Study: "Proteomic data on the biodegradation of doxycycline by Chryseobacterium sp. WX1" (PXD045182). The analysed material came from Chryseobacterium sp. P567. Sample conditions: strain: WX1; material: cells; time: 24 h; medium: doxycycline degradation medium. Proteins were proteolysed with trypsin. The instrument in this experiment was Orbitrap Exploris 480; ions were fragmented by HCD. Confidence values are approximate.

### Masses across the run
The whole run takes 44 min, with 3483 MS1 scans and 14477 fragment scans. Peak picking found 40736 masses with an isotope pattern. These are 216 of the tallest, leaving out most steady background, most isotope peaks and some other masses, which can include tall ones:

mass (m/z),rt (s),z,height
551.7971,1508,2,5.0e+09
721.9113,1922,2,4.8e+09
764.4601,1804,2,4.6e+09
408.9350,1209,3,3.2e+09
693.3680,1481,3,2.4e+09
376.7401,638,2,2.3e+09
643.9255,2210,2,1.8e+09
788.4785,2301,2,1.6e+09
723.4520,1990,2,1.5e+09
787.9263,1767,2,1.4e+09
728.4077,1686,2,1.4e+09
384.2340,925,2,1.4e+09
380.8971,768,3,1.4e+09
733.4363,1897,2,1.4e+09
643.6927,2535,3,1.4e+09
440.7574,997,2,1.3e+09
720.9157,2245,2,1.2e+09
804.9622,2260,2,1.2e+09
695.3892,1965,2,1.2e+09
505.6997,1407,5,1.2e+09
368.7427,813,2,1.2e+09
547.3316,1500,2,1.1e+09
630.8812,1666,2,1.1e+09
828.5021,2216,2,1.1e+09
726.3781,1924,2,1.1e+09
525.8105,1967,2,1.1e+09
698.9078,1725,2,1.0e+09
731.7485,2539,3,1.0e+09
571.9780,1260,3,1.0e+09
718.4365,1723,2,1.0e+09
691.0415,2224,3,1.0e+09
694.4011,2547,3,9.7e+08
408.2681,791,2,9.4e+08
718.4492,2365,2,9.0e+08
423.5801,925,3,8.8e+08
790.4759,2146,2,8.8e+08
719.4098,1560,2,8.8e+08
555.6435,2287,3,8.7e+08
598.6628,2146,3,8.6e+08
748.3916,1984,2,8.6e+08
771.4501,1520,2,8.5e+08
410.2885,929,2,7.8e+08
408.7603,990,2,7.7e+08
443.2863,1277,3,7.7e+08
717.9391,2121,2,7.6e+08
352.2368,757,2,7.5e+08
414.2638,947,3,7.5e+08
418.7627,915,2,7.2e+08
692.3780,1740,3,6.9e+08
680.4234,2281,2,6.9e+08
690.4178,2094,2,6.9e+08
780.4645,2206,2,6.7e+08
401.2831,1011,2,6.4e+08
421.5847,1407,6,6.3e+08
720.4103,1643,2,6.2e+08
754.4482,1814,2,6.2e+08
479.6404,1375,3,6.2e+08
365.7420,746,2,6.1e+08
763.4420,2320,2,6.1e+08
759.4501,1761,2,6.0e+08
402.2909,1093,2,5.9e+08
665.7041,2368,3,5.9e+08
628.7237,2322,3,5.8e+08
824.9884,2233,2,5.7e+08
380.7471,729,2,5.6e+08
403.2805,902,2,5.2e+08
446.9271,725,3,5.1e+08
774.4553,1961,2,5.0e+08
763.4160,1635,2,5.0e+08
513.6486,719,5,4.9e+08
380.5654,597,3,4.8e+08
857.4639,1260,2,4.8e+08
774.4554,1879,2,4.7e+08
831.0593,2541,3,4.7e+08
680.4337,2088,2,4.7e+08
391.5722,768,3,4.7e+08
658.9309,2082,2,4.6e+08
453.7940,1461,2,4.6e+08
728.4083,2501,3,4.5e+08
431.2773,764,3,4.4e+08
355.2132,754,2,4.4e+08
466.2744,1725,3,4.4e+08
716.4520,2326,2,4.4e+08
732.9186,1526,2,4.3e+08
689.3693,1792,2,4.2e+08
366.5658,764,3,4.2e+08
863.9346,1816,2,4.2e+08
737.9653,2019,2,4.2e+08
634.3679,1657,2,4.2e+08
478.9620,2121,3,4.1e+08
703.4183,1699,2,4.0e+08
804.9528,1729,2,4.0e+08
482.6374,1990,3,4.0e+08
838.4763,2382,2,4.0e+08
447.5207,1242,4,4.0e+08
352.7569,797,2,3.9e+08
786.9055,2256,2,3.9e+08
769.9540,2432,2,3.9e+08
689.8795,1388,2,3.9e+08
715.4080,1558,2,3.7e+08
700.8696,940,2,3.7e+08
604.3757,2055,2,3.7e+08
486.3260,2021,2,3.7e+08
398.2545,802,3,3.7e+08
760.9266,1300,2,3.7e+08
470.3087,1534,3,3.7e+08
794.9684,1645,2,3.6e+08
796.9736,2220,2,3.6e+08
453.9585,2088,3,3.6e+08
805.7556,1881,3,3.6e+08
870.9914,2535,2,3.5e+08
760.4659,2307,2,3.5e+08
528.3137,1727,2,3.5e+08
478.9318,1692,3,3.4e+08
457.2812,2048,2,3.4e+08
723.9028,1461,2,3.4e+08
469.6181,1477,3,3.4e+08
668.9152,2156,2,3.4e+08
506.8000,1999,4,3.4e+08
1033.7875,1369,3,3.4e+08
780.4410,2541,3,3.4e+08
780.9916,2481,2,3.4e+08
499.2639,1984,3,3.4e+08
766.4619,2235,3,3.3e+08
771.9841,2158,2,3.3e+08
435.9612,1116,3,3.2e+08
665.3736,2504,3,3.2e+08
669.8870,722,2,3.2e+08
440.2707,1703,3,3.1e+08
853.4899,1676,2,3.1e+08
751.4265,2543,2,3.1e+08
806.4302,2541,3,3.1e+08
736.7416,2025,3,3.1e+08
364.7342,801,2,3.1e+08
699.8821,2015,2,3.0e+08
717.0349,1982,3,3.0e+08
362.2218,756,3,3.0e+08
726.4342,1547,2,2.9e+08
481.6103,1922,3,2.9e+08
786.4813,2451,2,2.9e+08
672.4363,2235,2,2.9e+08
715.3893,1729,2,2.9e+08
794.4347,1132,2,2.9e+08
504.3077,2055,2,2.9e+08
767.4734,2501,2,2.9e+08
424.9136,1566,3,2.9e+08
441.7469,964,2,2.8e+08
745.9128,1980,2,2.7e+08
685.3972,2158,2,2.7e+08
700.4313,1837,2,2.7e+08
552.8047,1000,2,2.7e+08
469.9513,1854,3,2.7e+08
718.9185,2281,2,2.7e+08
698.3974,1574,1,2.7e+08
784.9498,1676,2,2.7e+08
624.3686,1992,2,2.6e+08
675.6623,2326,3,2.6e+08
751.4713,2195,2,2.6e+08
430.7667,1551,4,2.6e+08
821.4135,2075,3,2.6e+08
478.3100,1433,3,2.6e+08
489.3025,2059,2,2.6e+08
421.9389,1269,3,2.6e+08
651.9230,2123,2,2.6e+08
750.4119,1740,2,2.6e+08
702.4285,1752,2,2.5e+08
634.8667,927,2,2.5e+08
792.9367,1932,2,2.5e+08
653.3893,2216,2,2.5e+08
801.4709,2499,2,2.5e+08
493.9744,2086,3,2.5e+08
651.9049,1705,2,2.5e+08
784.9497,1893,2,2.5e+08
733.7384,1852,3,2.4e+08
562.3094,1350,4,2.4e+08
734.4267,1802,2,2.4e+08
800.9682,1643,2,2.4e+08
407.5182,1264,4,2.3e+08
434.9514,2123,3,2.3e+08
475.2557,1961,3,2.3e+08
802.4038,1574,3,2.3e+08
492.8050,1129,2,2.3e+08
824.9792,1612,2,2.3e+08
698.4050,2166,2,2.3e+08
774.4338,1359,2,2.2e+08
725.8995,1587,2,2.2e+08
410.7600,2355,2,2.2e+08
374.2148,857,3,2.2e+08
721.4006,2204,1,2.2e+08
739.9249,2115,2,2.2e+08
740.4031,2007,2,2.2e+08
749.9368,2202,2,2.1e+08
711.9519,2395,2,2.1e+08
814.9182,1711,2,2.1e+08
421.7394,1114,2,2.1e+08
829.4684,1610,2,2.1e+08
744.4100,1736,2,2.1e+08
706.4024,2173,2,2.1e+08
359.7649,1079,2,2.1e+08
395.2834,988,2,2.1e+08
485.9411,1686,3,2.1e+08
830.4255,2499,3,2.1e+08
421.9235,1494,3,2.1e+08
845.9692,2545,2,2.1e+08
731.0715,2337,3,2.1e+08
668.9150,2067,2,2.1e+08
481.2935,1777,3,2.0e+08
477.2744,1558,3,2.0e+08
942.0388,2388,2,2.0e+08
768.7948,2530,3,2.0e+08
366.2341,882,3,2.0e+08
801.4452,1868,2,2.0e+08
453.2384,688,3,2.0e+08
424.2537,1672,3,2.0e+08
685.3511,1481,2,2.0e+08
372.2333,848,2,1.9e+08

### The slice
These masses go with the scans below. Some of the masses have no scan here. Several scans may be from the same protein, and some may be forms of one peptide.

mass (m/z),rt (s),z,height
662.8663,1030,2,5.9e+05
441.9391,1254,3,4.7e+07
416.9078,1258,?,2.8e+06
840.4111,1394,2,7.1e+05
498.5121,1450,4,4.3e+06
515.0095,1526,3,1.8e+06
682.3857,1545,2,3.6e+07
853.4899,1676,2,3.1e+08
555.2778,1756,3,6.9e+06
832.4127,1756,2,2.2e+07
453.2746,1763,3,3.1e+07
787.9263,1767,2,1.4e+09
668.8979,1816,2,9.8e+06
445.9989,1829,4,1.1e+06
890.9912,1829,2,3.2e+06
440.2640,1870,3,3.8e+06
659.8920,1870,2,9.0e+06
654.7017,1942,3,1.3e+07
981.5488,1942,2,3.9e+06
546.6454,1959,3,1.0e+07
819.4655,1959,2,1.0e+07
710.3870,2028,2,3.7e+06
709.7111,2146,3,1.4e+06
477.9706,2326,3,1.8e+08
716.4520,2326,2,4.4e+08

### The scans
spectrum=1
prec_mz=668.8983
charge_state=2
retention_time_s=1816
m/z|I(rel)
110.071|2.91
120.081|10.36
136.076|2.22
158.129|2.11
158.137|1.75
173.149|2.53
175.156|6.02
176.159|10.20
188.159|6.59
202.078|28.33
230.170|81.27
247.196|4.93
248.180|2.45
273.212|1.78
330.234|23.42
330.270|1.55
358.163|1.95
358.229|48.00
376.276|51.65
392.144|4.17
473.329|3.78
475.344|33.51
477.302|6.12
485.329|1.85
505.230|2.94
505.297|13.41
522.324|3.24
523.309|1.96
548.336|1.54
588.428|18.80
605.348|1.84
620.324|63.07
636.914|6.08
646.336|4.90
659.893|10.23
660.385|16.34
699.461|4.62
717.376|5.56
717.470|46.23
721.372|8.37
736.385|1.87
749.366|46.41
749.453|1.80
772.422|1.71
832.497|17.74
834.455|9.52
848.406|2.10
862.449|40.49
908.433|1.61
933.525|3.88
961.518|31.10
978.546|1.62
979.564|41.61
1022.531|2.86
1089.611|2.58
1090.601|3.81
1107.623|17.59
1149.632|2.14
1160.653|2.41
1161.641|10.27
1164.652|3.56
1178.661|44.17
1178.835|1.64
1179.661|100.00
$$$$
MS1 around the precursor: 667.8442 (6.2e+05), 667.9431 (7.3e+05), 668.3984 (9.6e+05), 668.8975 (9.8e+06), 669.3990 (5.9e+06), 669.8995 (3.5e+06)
Sequences that fit:
  (+229.16)-QFDEIVK(+229.16) (confidence 65%)
Fragment annotation: 376.28 = y1 +K(+229.16) | 475.34 = y2 +V | 588.43 = y3 +I | 717.47 = y4 +E | 832.50 = y5 +D | 979.56 = y6 +F | 358.23 = b1 +(+229.16)-Q | 505.30 = b2 +F | 620.32 = b3 +D | 749.37 = b4 +E | 862.45 = b5 +I | 961.52 = b6 +V | 699.46 = y4-H2O | 330.23 = a1 | 477.30 = a2 | 721.37 = a4 | 834.46 = a5 | 933.53 = a6 | 659.89 = precursor-H2O^2+ | 660.39 = precursor-NH3^2+ | 358.16 = int. DEI | 392.14 = int. FDE | 505.23 = int. FDEI | 120.08 = imm F | 230.17 = tag ion

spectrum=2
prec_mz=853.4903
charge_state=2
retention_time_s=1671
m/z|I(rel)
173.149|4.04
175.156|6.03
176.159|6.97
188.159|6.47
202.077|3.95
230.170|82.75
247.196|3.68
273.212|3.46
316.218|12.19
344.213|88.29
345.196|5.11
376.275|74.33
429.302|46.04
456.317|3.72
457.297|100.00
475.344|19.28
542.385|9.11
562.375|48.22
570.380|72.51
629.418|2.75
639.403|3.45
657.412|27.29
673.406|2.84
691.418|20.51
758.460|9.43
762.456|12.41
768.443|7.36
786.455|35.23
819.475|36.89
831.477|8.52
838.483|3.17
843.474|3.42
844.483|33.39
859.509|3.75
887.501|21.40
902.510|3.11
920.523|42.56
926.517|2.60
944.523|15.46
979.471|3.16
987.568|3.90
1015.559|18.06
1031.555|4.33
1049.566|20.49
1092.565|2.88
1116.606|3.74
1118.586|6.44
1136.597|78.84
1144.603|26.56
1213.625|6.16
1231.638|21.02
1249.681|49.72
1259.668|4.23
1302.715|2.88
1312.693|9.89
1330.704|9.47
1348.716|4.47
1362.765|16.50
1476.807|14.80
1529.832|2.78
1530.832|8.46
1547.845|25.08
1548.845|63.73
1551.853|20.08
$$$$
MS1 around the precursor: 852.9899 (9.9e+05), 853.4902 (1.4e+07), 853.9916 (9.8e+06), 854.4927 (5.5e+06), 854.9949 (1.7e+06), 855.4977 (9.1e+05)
Sequences that fit:
  (+229.16)-NIISETGAESVK(+229.16) (confidence 99%)
From: GatB/YqeY domain-containing protein (EU348_19545, A0A411DSA0, Chryseobacterium indologenes)
Fragment annotation: 376.28 = y1 +K(+229.16) | 475.34 = y2 +V | 562.38 = y3 +S | 691.42 = y4 +E | 762.46 = y5 +A | 819.48 = y6 +G | 920.52 = y7 +T | 1049.57 = y8 +E | 1136.60 = y9 +S | 1249.68 = y10 +I | 1362.77 = y11 +I | 344.21 = b1 +(+229.16)-N | 457.30 = b2 +I | 570.38 = b3 +I | 657.41 = b4 +S | 786.46 = b5 +E | 887.50 = b6 +T | 944.52 = b7 +G | 1015.56 = b8 +A | 1144.60 = b9 +E | 1231.64 = b10 +S | 1330.70 = b11 +V | 673.41 = y4-H2O | 902.51 = y7-H2O | 1031.56 = y8-H2O | 1118.59 = y9-H2O | 639.40 = b4-H2O | 768.44 = b5-H2O | 926.52 = b7-H2O | 1213.63 = b10-H2O | 1312.69 = b11-H2O | 316.22 = a1 | 429.30 = a2 | 542.39 = a3 | 629.42 = a4 | 758.46 = a5 | 859.51 = a6 | 987.57 = a8 | 1116.61 = a9 | 1302.72 = a11 | 844.48 = precursor-H2O^2+ | 230.17 = tag ion

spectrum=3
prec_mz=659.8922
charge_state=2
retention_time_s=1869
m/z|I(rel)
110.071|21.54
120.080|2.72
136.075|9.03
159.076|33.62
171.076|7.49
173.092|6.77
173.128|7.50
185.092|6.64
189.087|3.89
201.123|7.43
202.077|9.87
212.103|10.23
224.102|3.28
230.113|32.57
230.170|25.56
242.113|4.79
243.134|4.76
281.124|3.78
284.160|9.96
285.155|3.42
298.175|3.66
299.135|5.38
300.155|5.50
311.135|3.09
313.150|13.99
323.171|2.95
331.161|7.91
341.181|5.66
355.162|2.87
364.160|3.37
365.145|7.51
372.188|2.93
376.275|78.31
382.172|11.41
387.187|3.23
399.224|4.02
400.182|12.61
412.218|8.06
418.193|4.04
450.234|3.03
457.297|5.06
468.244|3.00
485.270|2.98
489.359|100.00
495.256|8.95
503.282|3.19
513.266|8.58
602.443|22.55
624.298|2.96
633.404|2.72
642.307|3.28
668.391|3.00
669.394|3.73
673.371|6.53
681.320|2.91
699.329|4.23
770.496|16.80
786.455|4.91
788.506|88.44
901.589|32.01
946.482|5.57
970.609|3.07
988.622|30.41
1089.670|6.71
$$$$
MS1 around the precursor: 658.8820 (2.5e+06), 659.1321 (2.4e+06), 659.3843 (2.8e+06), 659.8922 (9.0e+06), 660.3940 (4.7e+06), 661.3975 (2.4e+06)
Sequences that fit:
  TGATSLEGIIK(+229.16) (confidence 99%)
From: Uncharacterized protein (EU348_12900, A0A411DNS8, Chryseobacterium indologenes)
Fragment annotation: 376.28 = y1 +K(+229.16) | 489.36 = y2 +I | 602.44 = y3 +I | 788.51 = y5 +EG | 901.59 = y6 +L | 988.62 = y7 +S | 1089.67 = y8 +T | 159.08 = b2 +TG | 230.11 = b3 +A | 331.16 = b4 +T | 418.19 = b5 +S | 770.50 = y5-H2O | 970.61 = y7-H2O | 212.10 = b3-H2O | 313.15 = b4-H2O | 400.18 = b5-H2O | 513.27 = b6-H2O | 642.31 = b7-H2O | 699.33 = b8-H2O | 171.08 = int. TS-H2O | 173.09 = int. AT | 173.13 = int. SL-CO | 189.09 = int. TS | 201.12 = int. SL | 243.13 = int. LE | 300.16 = int. LEG | 387.19 = int. SLEG | 230.17 = tag ion

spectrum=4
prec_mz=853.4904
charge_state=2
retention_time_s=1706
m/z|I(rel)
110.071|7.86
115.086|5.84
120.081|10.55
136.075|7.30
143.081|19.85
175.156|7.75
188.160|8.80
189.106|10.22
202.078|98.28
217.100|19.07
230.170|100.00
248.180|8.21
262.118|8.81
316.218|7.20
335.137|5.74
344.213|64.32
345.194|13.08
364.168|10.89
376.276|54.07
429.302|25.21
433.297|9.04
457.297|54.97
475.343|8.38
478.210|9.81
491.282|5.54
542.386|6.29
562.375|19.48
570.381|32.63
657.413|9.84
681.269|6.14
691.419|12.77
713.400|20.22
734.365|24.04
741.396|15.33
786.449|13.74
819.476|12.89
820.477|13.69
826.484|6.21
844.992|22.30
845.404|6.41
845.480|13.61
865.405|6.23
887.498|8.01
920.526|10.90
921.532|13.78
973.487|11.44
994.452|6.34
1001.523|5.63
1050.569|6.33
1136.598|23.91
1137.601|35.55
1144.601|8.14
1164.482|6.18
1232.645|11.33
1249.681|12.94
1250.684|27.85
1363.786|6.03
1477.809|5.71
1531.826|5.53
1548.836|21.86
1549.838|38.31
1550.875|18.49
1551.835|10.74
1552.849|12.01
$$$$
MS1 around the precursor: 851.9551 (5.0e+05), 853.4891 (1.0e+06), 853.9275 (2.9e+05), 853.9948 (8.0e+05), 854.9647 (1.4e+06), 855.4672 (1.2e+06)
The same precursor as scan 2. Shared peaks include that scan's y1, y2, y3, y4, y6, y7, y9 and y10.
Sequences that fit:
  (+229.16)-NIISETGAESVK(+229.16) (confidence 99%)
From: GatB/YqeY domain-containing protein (EU348_19545, A0A411DSA0, Chryseobacterium indologenes)
Fragment annotation: 376.28 = y1 +K(+229.16) | 475.34 = y2 +V | 562.38 = y3 +S | 691.42 = y4 +E | 819.48 = y6 +GA | 920.53 = y7 +T | 1136.60 = y9 +SE | 1249.68 = y10 +I | 344.21 = b1 +(+229.16)-N | 457.30 = b2 +I | 570.38 = b3 +I | 657.41 = b4 +S | 786.45 = b5 +E | 887.50 = b6 +T | 1144.60 = b9 +GAE | 1232.65 = y10-NH3 | 316.22 = a1 | 429.30 = a2 | 542.39 = a3 | 230.17 = tag ion

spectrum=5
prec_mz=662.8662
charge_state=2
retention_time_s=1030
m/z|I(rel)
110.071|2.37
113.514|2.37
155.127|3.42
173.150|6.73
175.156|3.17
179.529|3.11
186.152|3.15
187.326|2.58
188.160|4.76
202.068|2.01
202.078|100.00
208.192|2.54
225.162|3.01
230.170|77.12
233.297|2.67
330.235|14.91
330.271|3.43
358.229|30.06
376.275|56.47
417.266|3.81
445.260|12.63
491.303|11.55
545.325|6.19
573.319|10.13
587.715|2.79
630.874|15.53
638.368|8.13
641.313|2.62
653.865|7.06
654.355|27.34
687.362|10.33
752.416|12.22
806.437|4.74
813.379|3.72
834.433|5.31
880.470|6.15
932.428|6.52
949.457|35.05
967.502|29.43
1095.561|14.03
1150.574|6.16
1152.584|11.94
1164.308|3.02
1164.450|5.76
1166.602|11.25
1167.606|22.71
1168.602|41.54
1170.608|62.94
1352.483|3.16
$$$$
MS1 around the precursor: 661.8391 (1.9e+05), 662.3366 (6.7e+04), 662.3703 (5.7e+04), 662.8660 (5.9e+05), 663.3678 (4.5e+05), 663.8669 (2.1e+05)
Sequences that fit:
  (+229.16)-QSQNFDK(+229.16) (confidence 99%)
From: non-specific protein-tyrosine kinase (EU348_12755, A0A411DNQ4, Chryseobacterium indologenes)
Fragment annotation: 376.28 = y1 +K(+229.16) | 491.30 = y2 +D | 638.37 = y3 +F | 752.42 = y4 +N | 880.47 = y5 +Q | 967.50 = y6 +S | 358.23 = b1 +(+229.16)-Q | 445.26 = b2 +S | 573.32 = b3 +Q | 687.36 = b4 +N | 834.43 = b5 +F | 949.46 = b6 +D | 932.43 = b6-NH3 | 330.24 = a1 | 417.27 = a2 | 545.33 = a3 | 806.44 = a5 | 653.87 = precursor-H2O^2+ | 654.36 = precursor-NH3^2+ | 230.17 = tag ion

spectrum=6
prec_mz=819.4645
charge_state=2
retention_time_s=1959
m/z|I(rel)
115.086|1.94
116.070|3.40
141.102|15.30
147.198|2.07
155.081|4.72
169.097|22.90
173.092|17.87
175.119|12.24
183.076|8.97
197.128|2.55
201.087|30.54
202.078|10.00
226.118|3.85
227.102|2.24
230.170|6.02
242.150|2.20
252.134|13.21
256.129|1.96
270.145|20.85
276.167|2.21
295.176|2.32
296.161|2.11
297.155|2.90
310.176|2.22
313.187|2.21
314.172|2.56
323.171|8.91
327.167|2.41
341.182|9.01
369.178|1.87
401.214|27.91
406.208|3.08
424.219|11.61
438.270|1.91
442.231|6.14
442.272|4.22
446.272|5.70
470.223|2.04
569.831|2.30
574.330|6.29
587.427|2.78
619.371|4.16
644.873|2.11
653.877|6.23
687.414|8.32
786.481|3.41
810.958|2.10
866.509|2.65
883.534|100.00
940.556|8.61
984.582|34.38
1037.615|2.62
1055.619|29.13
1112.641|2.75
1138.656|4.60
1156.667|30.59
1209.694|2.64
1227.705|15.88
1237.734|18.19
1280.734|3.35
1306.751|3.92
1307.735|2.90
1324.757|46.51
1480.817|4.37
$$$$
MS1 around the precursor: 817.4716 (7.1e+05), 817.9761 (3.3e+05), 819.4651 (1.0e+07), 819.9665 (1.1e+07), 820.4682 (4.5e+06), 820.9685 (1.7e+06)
Sequences that fit:
  EALPATATPVLQGITR (confidence 99%)
From: DNA-directed RNA polymerase subunit beta' (rpoC, A0A411DI51, Chryseobacterium indologenes)
Fragment annotation: 175.12 = y1 +R | 276.17 = y2 +T | 446.27 = y4 +GI | 574.33 = y5 +Q | 687.41 = y6 +L | 786.48 = y7 +V | 883.53 = y8 +P | 442.27 = y8^2+ | 984.58 = y9 +T | 1055.62 = y10 +A | 1156.67 = y11 +T | 1227.71 = y12 +A | 1324.76 = y13 +P | 201.09 = b2 +EA | 314.17 = b3 +L | 866.51 = y8-NH3 | 1037.62 = y10-H2O | 1138.66 = y11-H2O | 569.83 = y11-H2O^2+ | 1209.69 = y12-H2O | 1306.75 = y13-H2O | 1307.74 = y13-NH3 | 653.88 = y13-H2O^2+ | 183.08 = b2-H2O | 296.16 = b3-H2O | 173.09 = a2 | 810.96 = precursor-NH3^2+ | 141.10 = int. PA-CO | 169.10 = int. PA | 197.13 = int. PV | 242.15 = int. LQ | 252.13 = int. PAT-H2O | 270.15 = int. PAT | 341.18 = int. PATA | 438.27 = int. PVLQ | 442.23 = int. PATAT

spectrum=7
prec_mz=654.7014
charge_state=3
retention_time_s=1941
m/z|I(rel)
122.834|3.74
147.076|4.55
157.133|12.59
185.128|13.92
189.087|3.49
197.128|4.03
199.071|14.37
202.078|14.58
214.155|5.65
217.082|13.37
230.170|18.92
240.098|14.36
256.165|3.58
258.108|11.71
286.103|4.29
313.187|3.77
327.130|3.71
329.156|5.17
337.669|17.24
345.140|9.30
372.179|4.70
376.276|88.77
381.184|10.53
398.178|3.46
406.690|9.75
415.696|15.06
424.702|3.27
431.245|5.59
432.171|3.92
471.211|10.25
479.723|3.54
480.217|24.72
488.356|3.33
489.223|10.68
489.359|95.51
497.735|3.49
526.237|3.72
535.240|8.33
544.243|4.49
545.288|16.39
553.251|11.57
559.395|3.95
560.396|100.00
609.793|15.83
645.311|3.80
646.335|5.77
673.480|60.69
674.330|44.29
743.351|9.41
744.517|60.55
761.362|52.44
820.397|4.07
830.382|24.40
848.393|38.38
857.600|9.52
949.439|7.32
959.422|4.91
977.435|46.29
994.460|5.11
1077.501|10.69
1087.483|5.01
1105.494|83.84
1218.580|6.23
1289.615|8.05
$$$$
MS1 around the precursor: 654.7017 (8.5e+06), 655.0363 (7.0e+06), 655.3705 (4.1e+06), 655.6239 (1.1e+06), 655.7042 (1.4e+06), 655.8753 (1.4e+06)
Sequences that fit:
  (+229.16)-SNNESSEQIALAIK(+229.16) (confidence 99%)
From: RNA-binding transcriptional accessory protein (EG352_05060, A0AAD0YU47, Chryseobacterium indologenes)
Fragment annotation: 376.28 = y1 +K(+229.16) | 489.36 = y2 +I | 560.40 = y3 +A | 673.48 = y4 +L | 744.52 = y5 +A | 857.60 = y6 +I | 431.25 = b2 +(+229.16)-SN | 545.29 = b3 +N | 674.33 = b4 +E | 761.36 = b5 +S | 848.39 = b6 +S | 977.44 = b7 +E | 1105.49 = b8 +Q | 1218.58 = b9 +I | 1289.62 = b10 +A | 743.35 = b5-H2O | 830.38 = b6-H2O | 959.42 = b7-H2O | 1087.48 = b8-H2O | 646.34 = a4 | 820.40 = a6 | 949.44 = a7 | 1077.50 = a8 | 157.13 = int. IA-CO | 185.13 = int. IA | 189.09 = int. ES-CO | 199.07 = int. ES-H2O | 217.08 = int. ES | 240.10 = int. EQ-H2O | 256.17 = int. ALA | 258.11 = int. EQ | 313.19 = int. QIA | 327.13 = int. SEQ-H2O | 345.14 = int. SEQ | 432.17 = int. SSEQ | 230.17 = tag ion

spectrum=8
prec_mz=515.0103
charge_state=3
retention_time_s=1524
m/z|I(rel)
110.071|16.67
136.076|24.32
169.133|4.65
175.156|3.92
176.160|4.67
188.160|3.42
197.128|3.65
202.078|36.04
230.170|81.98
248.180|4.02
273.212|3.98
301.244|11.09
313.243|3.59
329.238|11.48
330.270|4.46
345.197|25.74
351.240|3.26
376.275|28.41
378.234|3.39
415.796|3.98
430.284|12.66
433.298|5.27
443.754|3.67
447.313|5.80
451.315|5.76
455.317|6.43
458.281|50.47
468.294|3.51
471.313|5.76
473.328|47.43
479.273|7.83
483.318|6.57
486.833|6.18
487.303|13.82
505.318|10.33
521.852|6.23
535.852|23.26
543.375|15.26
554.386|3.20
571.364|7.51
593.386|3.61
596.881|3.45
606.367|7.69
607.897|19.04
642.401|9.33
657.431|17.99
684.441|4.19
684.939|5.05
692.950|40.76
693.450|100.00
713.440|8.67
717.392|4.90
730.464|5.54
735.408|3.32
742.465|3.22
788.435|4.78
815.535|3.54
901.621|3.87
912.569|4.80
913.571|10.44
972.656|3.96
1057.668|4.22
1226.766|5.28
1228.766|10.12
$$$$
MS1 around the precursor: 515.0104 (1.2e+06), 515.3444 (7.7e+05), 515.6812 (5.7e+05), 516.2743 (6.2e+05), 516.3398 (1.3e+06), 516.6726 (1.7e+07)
Sequences that fit:
  (+229.16)-EVAIAK(+229.16)PK(+229.16) (confidence 30%)
  (+229.16)-EVIAAPK(+229.16)K(+229.16) (confidence 5%)
Fragment annotation (best match): 376.28 = y1 +K(+229.16) | 473.33 = y2 +P | 415.80 = y3^2+ +K(+229.16) | 901.62 = y4 +A | 451.32 = y4^2+ | 543.38 = y6^2+ +AI | 458.28 = b2 +(+229.16)-EV | 642.40 = b4 +AI | 713.44 = b5 +A | 535.85 = b6^2+ +K(+229.16) | 455.32 = y2-H2O | 430.28 = a2 | 230.17 = tag ion

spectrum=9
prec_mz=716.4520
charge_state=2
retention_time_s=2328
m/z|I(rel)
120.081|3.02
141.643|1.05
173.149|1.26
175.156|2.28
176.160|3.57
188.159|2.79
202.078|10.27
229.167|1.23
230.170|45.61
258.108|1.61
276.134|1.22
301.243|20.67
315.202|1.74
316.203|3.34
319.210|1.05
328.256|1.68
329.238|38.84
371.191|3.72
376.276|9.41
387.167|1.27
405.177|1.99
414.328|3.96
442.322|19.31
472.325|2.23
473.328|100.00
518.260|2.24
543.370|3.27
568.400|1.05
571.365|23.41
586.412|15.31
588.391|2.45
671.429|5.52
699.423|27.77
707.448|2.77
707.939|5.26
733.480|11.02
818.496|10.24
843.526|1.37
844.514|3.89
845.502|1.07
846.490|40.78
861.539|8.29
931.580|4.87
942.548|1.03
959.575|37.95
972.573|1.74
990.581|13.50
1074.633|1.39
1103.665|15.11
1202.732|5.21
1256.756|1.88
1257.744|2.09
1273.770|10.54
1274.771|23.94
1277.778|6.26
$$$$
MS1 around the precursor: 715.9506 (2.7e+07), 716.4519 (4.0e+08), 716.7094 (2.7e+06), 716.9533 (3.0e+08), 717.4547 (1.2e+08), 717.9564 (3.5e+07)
Sequences that fit:
  (+229.16)-VIEQFLPK(+229.16) (confidence 99%)
From: GatB/YqeY domain-containing protein (EU348_19545, A0A411DSA0, Chryseobacterium indologenes)
Fragment annotation: 376.28 = y1 +K(+229.16) | 473.33 = y2 +P | 586.41 = y3 +L | 733.48 = y4 +F | 861.54 = y5 +Q | 990.58 = y6 +E | 1103.67 = y7 +I | 329.24 = b1 +(+229.16)-V | 442.32 = b2 +I | 571.37 = b3 +E | 699.42 = b4 +Q | 846.49 = b5 +F | 959.58 = b6 +L | 568.40 = y3-H2O | 844.51 = y5-NH3 | 972.57 = y6-H2O | 942.55 = b6-NH3 | 301.24 = a1 | 414.33 = a2 | 543.37 = a3 | 671.43 = a4 | 818.50 = a5 | 931.58 = a6 | 707.45 = precursor-H2O^2+ | 707.94 = precursor-NH3^2+ | 258.11 = int. EQ | 276.13 = int. QF | 371.19 = int. IEQ | 387.17 = int. EQF-H2O | 405.18 = int. EQF | 518.26 = int. IEQF | 120.08 = imm F | 230.17 = tag ion

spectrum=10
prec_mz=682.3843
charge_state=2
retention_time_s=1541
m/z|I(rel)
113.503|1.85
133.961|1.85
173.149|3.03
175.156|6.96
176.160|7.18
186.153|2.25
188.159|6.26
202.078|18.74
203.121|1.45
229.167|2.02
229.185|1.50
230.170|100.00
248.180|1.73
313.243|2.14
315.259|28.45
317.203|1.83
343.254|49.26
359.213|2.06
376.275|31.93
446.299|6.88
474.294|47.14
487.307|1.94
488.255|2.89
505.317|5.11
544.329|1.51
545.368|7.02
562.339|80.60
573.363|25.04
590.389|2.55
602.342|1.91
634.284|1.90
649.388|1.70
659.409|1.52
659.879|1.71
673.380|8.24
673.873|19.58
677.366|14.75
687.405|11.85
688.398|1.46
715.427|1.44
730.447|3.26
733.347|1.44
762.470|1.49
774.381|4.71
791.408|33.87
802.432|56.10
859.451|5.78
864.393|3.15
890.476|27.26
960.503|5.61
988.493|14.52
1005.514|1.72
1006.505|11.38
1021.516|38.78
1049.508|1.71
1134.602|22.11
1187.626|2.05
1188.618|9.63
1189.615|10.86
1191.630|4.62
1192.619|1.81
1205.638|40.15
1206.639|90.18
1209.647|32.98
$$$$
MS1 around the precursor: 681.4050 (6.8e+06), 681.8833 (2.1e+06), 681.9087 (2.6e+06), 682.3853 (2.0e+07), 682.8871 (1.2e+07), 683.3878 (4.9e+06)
Sequences that fit:
  (+229.16)-LMVNDGEK(+229.16) (confidence 99%)
From: DNA-directed RNA polymerase subunit beta' (rpoC, A0A411DI51, Chryseobacterium indologenes)
Fragment annotation: 376.28 = y1 +K(+229.16) | 505.32 = y2 +E | 562.34 = y3 +G | 677.37 = y4 +D | 791.41 = y5 +N | 890.48 = y6 +V | 1021.52 = y7 +M | 343.25 = b1 +(+229.16)-L | 474.29 = b2 +M | 573.36 = b3 +V | 687.41 = b4 +N | 802.43 = b5 +D | 859.45 = b6 +G | 988.49 = b7 +E | 487.31 = y2-H2O | 544.33 = y3-H2O | 774.38 = y5-NH3 | 315.26 = a1 | 446.30 = a2 | 545.37 = a3 | 659.41 = a4 | 960.50 = a7 | 673.38 = precursor-H2O^2+ | 673.87 = precursor-NH3^2+ | 230.17 = tag ion

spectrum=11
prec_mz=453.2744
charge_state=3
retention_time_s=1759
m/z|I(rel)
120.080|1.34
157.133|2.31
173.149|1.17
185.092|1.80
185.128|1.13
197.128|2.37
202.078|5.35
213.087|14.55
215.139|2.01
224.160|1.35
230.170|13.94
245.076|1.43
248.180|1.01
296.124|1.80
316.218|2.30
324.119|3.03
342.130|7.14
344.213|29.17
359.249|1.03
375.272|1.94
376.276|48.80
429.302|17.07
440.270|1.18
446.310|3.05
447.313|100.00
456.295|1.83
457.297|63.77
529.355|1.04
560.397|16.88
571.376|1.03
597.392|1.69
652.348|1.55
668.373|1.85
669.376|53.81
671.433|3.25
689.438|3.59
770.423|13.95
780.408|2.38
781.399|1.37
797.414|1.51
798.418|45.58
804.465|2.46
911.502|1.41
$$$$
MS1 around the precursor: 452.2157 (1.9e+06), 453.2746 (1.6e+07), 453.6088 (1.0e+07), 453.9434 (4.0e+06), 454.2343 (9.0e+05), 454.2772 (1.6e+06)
Sequences that fit:
  (+229.16)-NLPDELAK(+229.16) (confidence 99%)
From: Peptidase (EU348_10985, A0A411DMT2, Chryseobacterium indologenes)
Fragment annotation: 376.28 = y1 +K(+229.16) | 447.31 = y2 +A | 224.16 = y2^2+ | 560.40 = y3 +L | 689.44 = y4 +E | 804.47 = y5 +D | 344.21 = b1 +(+229.16)-N | 457.30 = b2 +L | 669.38 = b4 +PD | 798.42 = b5 +E | 911.50 = b6 +L | 359.25 = y1-NH3 | 671.43 = y4-H2O | 440.27 = b2-NH3 | 652.35 = b4-NH3 | 780.41 = b5-H2O | 781.40 = b5-NH3 | 316.22 = a1 | 429.30 = a2 | 770.42 = a5 | 157.13 = int. LA-CO | 185.09 = int. PD-CO | 185.13 = int. LA | 213.09 = int. PD | 245.08 = int. DE | 324.12 = int. PDE-H2O | 342.13 = int. PDE | 230.17 = tag ion

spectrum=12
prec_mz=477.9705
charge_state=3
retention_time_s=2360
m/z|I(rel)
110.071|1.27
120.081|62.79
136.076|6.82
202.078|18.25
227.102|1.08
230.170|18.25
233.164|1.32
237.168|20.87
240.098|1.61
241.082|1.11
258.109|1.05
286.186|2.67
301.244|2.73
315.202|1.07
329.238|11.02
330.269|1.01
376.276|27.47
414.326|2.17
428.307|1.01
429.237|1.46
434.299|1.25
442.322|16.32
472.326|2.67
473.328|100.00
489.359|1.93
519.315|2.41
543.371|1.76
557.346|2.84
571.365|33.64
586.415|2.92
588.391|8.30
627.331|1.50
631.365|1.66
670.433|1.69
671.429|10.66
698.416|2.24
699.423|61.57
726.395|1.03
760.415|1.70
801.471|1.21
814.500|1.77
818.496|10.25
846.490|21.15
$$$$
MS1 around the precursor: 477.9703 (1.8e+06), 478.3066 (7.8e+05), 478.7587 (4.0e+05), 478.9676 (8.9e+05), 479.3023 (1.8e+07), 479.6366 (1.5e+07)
The same neutral mass as scan 9, at another charge. The peaks in common include scan 9's b1, b2, b3, b4, b5, y1, y2 and y3.
Sequences that fit:
  (+229.16)-VIEQFLPK(+229.16) (confidence 99%)
From: GatB/YqeY domain-containing protein (EU348_19545, A0A411DSA0, Chryseobacterium indologenes)
Fragment annotation: 376.28 = y1 +K(+229.16) | 473.33 = y2 +P | 237.17 = y2^2+ | 586.42 = y3 +L | 329.24 = b1 +(+229.16)-V | 442.32 = b2 +I | 571.37 = b3 +E | 699.42 = b4 +Q | 846.49 = b5 +F | 301.24 = a1 | 414.33 = a2 | 543.37 = a3 | 671.43 = a4 | 818.50 = a5 | 240.10 = int. EQ-H2O | 258.11 = int. EQ | 120.08 = imm F | 230.17 = tag ion

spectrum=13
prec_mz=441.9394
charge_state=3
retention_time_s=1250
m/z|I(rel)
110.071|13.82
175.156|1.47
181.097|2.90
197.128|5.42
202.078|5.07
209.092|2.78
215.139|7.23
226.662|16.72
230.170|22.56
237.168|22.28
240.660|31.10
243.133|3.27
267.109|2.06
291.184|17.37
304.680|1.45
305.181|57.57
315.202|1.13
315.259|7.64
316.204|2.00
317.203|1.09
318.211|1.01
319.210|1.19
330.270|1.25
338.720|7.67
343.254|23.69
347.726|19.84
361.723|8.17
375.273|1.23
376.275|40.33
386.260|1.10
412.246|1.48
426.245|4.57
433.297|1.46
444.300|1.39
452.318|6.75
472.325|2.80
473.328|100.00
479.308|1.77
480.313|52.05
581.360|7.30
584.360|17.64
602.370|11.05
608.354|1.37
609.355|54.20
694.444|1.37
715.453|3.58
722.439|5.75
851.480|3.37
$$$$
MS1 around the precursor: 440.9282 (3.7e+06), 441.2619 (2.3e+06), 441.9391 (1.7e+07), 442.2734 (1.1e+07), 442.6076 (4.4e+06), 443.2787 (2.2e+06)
Sequences that fit:
  (+229.16)-IHEIEPK(+229.16) (confidence 99%)
From: DUF2520 domain-containing protein (EU348_19215, A0A411DS61, Chryseobacterium indologenes)
Fragment annotation: 376.28 = y1 +K(+229.16) | 473.33 = y2 +P | 237.17 = y2^2+ | 602.37 = y3 +E | 715.45 = y4 +I | 343.25 = b1 +(+229.16)-I | 480.31 = b2 +H | 240.66 = b2^2+ | 609.36 = b3 +E | 305.18 = b3^2+ | 722.44 = b4 +I | 361.72 = b4^2+ | 851.48 = b5 +E | 426.25 = b5^2+ | 584.36 = y3-H2O | 315.26 = a1 | 452.32 = a2 | 581.36 = a3 | 694.44 = a4 | 215.14 = int. EI-CO | 243.13 = int. EI | 267.11 = int. HE | 110.07 = imm H | 230.17 = tag ion

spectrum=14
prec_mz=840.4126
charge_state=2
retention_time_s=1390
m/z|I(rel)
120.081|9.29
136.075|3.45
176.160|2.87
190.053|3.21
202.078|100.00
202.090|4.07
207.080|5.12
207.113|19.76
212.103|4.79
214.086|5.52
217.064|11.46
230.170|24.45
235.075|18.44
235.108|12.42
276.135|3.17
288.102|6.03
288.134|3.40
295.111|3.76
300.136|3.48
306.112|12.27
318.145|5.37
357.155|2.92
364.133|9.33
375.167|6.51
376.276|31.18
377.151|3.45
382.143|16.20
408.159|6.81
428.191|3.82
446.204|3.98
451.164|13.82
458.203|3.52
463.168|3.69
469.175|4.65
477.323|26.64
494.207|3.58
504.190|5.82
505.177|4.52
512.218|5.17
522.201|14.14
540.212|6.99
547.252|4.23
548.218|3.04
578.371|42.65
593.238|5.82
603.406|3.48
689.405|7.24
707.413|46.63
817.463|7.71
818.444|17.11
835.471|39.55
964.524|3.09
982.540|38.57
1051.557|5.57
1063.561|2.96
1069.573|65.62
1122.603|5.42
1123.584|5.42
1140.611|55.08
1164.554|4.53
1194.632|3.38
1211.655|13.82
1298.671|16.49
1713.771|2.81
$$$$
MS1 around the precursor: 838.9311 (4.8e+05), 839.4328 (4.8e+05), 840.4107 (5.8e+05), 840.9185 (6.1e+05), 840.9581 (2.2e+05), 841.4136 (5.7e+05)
Sequences that fit:
  SFM(+15.99)SAASFQETTK(+229.16) (confidence 99%)
From: DNA-directed RNA polymerase subunit beta' (rpoC, A0A411DI51, Chryseobacterium indologenes)
Fragment annotation: 376.28 = y1 +K(+229.16) | 477.32 = y2 +T | 578.37 = y3 +T | 707.41 = y4 +E | 835.47 = y5 +Q | 982.54 = y6 +F | 1069.57 = y7 +S | 1140.61 = y8 +A | 1211.66 = y9 +A | 1298.67 = y10 +S | 235.11 = b2 +SF | 382.14 = b3 +M(+15.99) | 469.18 = b4 +S | 540.21 = b5 +A | 689.41 = y4-H2O | 817.46 = y5-H2O | 818.44 = y5-NH3 | 964.52 = y6-H2O | 1051.56 = y7-H2O | 1122.60 = y8-H2O | 1123.58 = y8-NH3 | 318.15 = b3-CH4SO | 364.13 = b3-H2O | 451.16 = b4-H2O | 522.20 = b5-H2O | 547.25 = b6-CH4SO | 593.24 = b6-H2O | 207.11 = a2 | 512.22 = a5 | 207.08 = int. M(+15.99)S-CO | 217.06 = int. M(+15.99)S-H2O | 235.08 = int. M(+15.99)S | 276.14 = int. FQ | 288.10 = int. M(+15.99)SA-H2O | 295.11 = int. FM(+15.99) | 306.11 = int. M(+15.99)SA | 377.15 = int. M(+15.99)SAA | 120.08 = imm F | 230.17 = tag ion

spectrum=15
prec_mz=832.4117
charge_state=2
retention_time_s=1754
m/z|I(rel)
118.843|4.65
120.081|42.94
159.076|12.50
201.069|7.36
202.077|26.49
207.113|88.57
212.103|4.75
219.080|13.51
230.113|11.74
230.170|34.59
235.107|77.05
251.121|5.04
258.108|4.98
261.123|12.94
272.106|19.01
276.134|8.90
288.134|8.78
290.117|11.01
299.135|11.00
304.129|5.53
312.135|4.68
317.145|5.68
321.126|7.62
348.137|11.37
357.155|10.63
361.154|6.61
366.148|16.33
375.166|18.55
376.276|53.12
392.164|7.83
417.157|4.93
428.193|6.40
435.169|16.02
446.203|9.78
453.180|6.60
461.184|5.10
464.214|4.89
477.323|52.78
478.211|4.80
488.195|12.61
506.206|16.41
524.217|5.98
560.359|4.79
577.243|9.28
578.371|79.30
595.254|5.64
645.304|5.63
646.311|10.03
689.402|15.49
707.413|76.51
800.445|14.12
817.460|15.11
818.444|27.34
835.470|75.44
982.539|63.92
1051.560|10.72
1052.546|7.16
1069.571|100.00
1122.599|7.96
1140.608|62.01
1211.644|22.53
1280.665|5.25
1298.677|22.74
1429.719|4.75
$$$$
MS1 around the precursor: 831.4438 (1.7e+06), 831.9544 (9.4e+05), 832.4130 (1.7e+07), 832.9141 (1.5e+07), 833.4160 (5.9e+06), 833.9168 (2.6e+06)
Compared with scan 14, this peptide measures about 16.00 Da lighter. Recurring here: scan 14's y3, y4, y5, y6, y7, y8, y9 and y10. Shifted by that mass: scan 14's b3 to 366.15, b4 to 453.18, b5 to 524.22.
Sequences that fit:
  SFMSAASFQETTK(+229.16) (confidence 99%)
From: DNA-directed RNA polymerase subunit beta' (rpoC, A0A411DI51, Chryseobacterium indologenes)
Fragment annotation: 376.28 = y1 +K(+229.16) | 477.32 = y2 +T | 578.37 = y3 +T | 707.41 = y4 +E | 835.47 = y5 +Q | 982.54 = y6 +F | 1069.57 = y7 +S | 1140.61 = y8 +A | 1211.64 = y9 +A | 1298.68 = y10 +S | 1429.72 = y11 +M | 235.11 = b2 +SF | 366.15 = b3 +M | 453.18 = b4 +S | 524.22 = b5 +A | 595.25 = b6 +A | 560.36 = y3-H2O | 689.40 = y4-H2O | 817.46 = y5-H2O | 818.44 = y5-NH3 | 1051.56 = y7-H2O | 1052.55 = y7-NH3 | 1122.60 = y8-H2O | 1280.67 = y10-H2O | 348.14 = b3-H2O | 435.17 = b4-H2O | 506.21 = b5-H2O | 577.24 = b6-H2O | 207.11 = a2 | 159.08 = int. SA | 201.07 = int. MS-H2O | 212.10 = int. SAA-H2O | 219.08 = int. MS | 230.11 = int. SAA | 258.11 = int. QE | 272.11 = int. MSA-H2O | 276.13 = int. FQ | 290.12 = int. MSA | 317.15 = int. SAAS | 361.15 = int. MSAA | 120.08 = imm F | 230.17 = tag ion

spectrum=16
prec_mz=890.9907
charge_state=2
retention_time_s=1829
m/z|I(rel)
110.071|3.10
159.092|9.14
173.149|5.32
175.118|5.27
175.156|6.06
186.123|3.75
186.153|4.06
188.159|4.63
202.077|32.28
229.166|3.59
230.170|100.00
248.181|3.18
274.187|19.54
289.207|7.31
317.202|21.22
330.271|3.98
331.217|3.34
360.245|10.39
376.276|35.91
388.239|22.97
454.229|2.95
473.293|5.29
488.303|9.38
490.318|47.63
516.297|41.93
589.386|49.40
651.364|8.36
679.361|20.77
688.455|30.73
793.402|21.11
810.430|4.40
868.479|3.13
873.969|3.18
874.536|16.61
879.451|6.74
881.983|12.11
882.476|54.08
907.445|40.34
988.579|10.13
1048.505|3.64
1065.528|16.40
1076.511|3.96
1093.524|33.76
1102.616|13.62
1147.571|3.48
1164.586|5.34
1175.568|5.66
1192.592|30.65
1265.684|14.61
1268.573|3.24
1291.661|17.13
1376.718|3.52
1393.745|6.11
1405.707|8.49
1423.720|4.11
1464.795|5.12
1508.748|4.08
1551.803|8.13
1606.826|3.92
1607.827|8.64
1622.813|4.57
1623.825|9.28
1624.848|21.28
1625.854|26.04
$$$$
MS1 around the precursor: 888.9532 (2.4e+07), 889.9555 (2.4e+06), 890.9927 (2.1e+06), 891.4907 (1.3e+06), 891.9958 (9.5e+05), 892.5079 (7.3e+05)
Sequences that fit:
  (+229.16)-SAQYNNWVVNK(+229.16) (confidence 99%)
From: DUF1572 domain-containing protein (EU348_01275, A0A411DHK4, Chryseobacterium indologenes)
Fragment annotation: 376.28 = y1 +K(+229.16) | 490.32 = y2 +N | 589.39 = y3 +V | 688.46 = y4 +V | 874.54 = y5 +W | 988.58 = y6 +N | 1102.62 = y7 +N | 1265.68 = y8 +Y | 1393.75 = y9 +Q | 317.20 = b1 +(+229.16)-S | 388.24 = b2 +A | 516.30 = b3 +Q | 679.36 = b4 +Y | 793.40 = b5 +N | 907.45 = b6 +N | 1093.52 = b7 +W | 1192.59 = b8 +V | 1291.66 = b9 +V | 1405.71 = b10 +N | 473.29 = y2-NH3 | 1376.72 = y9-NH3 | 1175.57 = b8-NH3 | 289.21 = a1 | 360.25 = a2 | 488.30 = a3 | 651.36 = a4 | 879.45 = a6 | 1065.53 = a7 | 881.98 = precursor-H2O^2+ | 882.48 = precursor-NH3^2+ | 159.09 = imm W | 230.17 = tag ion

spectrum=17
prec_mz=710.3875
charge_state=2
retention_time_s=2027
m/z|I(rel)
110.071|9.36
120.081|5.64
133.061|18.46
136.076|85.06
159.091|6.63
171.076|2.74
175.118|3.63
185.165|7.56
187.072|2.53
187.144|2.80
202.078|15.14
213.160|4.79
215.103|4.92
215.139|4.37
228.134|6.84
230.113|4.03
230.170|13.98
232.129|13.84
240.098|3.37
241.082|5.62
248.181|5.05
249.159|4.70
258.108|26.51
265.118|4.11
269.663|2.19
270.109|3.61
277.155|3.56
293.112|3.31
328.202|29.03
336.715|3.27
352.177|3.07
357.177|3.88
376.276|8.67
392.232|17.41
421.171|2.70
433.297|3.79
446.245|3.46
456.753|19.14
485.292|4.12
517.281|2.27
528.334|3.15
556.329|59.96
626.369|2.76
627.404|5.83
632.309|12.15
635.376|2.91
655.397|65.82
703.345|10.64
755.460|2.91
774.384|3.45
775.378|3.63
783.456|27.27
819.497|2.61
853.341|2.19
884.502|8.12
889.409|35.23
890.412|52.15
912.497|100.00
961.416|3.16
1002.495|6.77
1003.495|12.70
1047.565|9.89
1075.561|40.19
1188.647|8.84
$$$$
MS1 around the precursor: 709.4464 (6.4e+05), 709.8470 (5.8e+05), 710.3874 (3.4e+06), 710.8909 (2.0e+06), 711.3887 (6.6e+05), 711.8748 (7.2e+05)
Sequences that fit:
  (+229.16)-GPTAVQEYLVN (confidence 99%)
From: DNA-directed RNA polymerase subunit beta' (rpoC, A0A411DI51, Chryseobacterium indologenes)
Fragment annotation: 133.06 = y1 +N | 232.13 = y2 +V | 485.29 = b3 +(+229.16)-GPT | 556.33 = b4 +A | 655.40 = b5 +V | 783.46 = b6 +Q | 912.50 = b7 +E | 1075.56 = b8 +Y | 1188.65 = b9 +L | 215.10 = y2-NH3 | 528.33 = a4 | 627.40 = a5 | 755.46 = a6 | 884.50 = a7 | 1047.57 = a8 | 185.17 = int. LV-CO | 213.16 = int. LV | 228.13 = int. VQ | 230.11 = int. QE-CO | 240.10 = int. QE-H2O | 249.16 = int. YL-CO | 258.11 = int. QE | 265.12 = int. EY-CO | 277.16 = int. YL | 293.11 = int. EY | 357.18 = int. VQE | 421.17 = int. QEY | 136.08 = imm Y | 230.17 = tag ion

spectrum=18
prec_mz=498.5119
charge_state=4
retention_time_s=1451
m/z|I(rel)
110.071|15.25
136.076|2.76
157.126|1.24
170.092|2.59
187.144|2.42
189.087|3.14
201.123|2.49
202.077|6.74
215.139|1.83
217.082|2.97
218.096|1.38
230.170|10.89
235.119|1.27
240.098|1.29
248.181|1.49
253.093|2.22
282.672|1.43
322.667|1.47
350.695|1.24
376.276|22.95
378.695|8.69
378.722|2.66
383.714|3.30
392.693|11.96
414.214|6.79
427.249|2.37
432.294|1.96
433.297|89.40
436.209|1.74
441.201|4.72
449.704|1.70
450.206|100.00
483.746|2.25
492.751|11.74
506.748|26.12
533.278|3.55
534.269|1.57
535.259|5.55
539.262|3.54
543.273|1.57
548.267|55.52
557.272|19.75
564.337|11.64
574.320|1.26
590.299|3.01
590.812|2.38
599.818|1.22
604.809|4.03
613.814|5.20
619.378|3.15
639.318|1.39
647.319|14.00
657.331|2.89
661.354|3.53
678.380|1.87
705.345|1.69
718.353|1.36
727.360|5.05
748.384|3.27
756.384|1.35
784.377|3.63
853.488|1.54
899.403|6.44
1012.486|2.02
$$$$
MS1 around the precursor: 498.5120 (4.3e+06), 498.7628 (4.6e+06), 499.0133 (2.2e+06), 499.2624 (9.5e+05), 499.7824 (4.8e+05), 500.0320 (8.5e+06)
Sequences that fit:
  (+229.16)-SSEGGHDITLSNMGK(+229.16) (confidence 99%)
From: Phthiocerol/phthiodiolone dimycocerosyl transferase (EU348_06910, A0A411DKP1, Chryseobacterium indologenes)
Fragment annotation: 376.28 = y1 +K(+229.16) | 433.30 = y2 +G | 564.34 = y3 +M | 282.67 = y3^2+ | 678.38 = y4 +N | 533.28 = b3 +(+229.16)-SSE | 590.30 = b4 +G | 647.32 = b5 +G | 784.38 = b6 +H | 392.69 = b6^2+ | 899.40 = b7 +D | 450.21 = b7^2+ | 1012.49 = b8 +I | 506.75 = b8^2+ | 557.27 = b9^2+ +T | 613.81 = b10^2+ +L | 657.33 = b11^2+ +S | 661.35 = y4-NH3 | 748.38 = y5-NH3 | 441.20 = b7-H2O^2+ | 548.27 = b9-H2O^2+ | 604.81 = b10-H2O^2+ | 705.35 = b12-H2O^2+ | 756.38 = a6 | 187.14 = int. IT-CO | 189.09 = int. SE-CO | 201.12 = int. LS | 215.14 = int. IT | 217.08 = int. SE | 253.09 = int. HD | 110.07 = imm H | 230.17 = tag ion

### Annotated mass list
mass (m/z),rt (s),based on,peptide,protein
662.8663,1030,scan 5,(+229.16)-QSQNFDK(+229.16),non-specific protein-tyrosine kinase (A0A411DNQ4)
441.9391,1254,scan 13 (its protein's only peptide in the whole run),(+229.16)-IHEIEPK(+229.16),DUF2520 domain-containing protein (A0A411DS61) (rests on one peptide)
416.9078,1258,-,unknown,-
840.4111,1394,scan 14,SFM(+15.99)SAASFQETTK(+229.16),rpoC
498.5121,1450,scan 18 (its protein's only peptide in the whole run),(+229.16)-SSEGGHDITLSNMGK(+229.16),Phthiocerol/phthiodiolone dimycocerosyl transferase (A0A411DKP1) (rests on one peptide)
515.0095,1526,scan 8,(+229.16)-EVAIAK(+229.16)PK(+229.16) (only a guess),-
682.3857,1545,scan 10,(+229.16)-LMVNDGEK(+229.16),rpoC
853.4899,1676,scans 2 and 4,(+229.16)-NIISETGAESVK(+229.16),GatB/YqeY domain-containing protein (A0A411DSA0)
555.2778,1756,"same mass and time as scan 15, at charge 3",SFMSAASFQETTK(+229.16),rpoC
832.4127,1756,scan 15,SFMSAASFQETTK(+229.16),rpoC
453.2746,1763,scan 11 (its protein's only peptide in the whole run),(+229.16)-NLPDELAK(+229.16),Peptidase (A0A411DMT2) (rests on one peptide)
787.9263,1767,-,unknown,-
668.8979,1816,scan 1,(+229.16)-QFDEIVK(+229.16) (uncertain),-
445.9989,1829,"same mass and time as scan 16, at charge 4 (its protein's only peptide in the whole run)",(+229.16)-SAQYNNWVVNK(+229.16),DUF1572 domain-containing protein (A0A411DHK4) (rests on one peptide)
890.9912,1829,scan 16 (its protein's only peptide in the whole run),(+229.16)-SAQYNNWVVNK(+229.16),DUF1572 domain-containing protein (A0A411DHK4) (rests on one peptide)
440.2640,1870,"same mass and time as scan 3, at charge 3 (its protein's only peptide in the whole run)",TGATSLEGIIK(+229.16),Uncharacterized protein (A0A411DNS8) (rests on one peptide)
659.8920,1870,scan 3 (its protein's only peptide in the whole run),TGATSLEGIIK(+229.16),Uncharacterized protein (A0A411DNS8) (rests on one peptide)
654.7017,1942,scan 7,(+229.16)-SNNESSEQIALAIK(+229.16),RNA-binding transcriptional accessory protein (A0AAD0YU47)
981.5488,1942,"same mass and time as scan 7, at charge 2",(+229.16)-SNNESSEQIALAIK(+229.16),RNA-binding transcriptional accessory protein (A0AAD0YU47)
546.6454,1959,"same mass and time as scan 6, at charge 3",EALPATATPVLQGITR,rpoC
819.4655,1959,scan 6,EALPATATPVLQGITR,rpoC
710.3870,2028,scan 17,(+229.16)-GPTAVQEYLVN,rpoC
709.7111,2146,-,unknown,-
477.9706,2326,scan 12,(+229.16)-VIEQFLPK(+229.16),GatB/YqeY domain-containing protein (A0A411DSA0)
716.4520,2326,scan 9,(+229.16)-VIEQFLPK(+229.16),GatB/YqeY domain-containing protein (A0A411DSA0)

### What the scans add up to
- Scans 2, 4, 9 and 12: 2 peptides of GatB/YqeY domain-containing protein (EU348_19545, A0A411DSA0, Chryseobacterium indologenes). These scans cover residues 86-93 and 106-117 of its 148 residues.
- Scans 6, 10, 14, 15 and 17: 4 peptides of DNA-directed RNA polymerase subunit beta' (rpoC, A0A411DI51, Chryseobacterium indologenes). These scans cover residues 1107-1114, 1224-1234, 1336-1351 and 1358-1370 of its 1421 residues.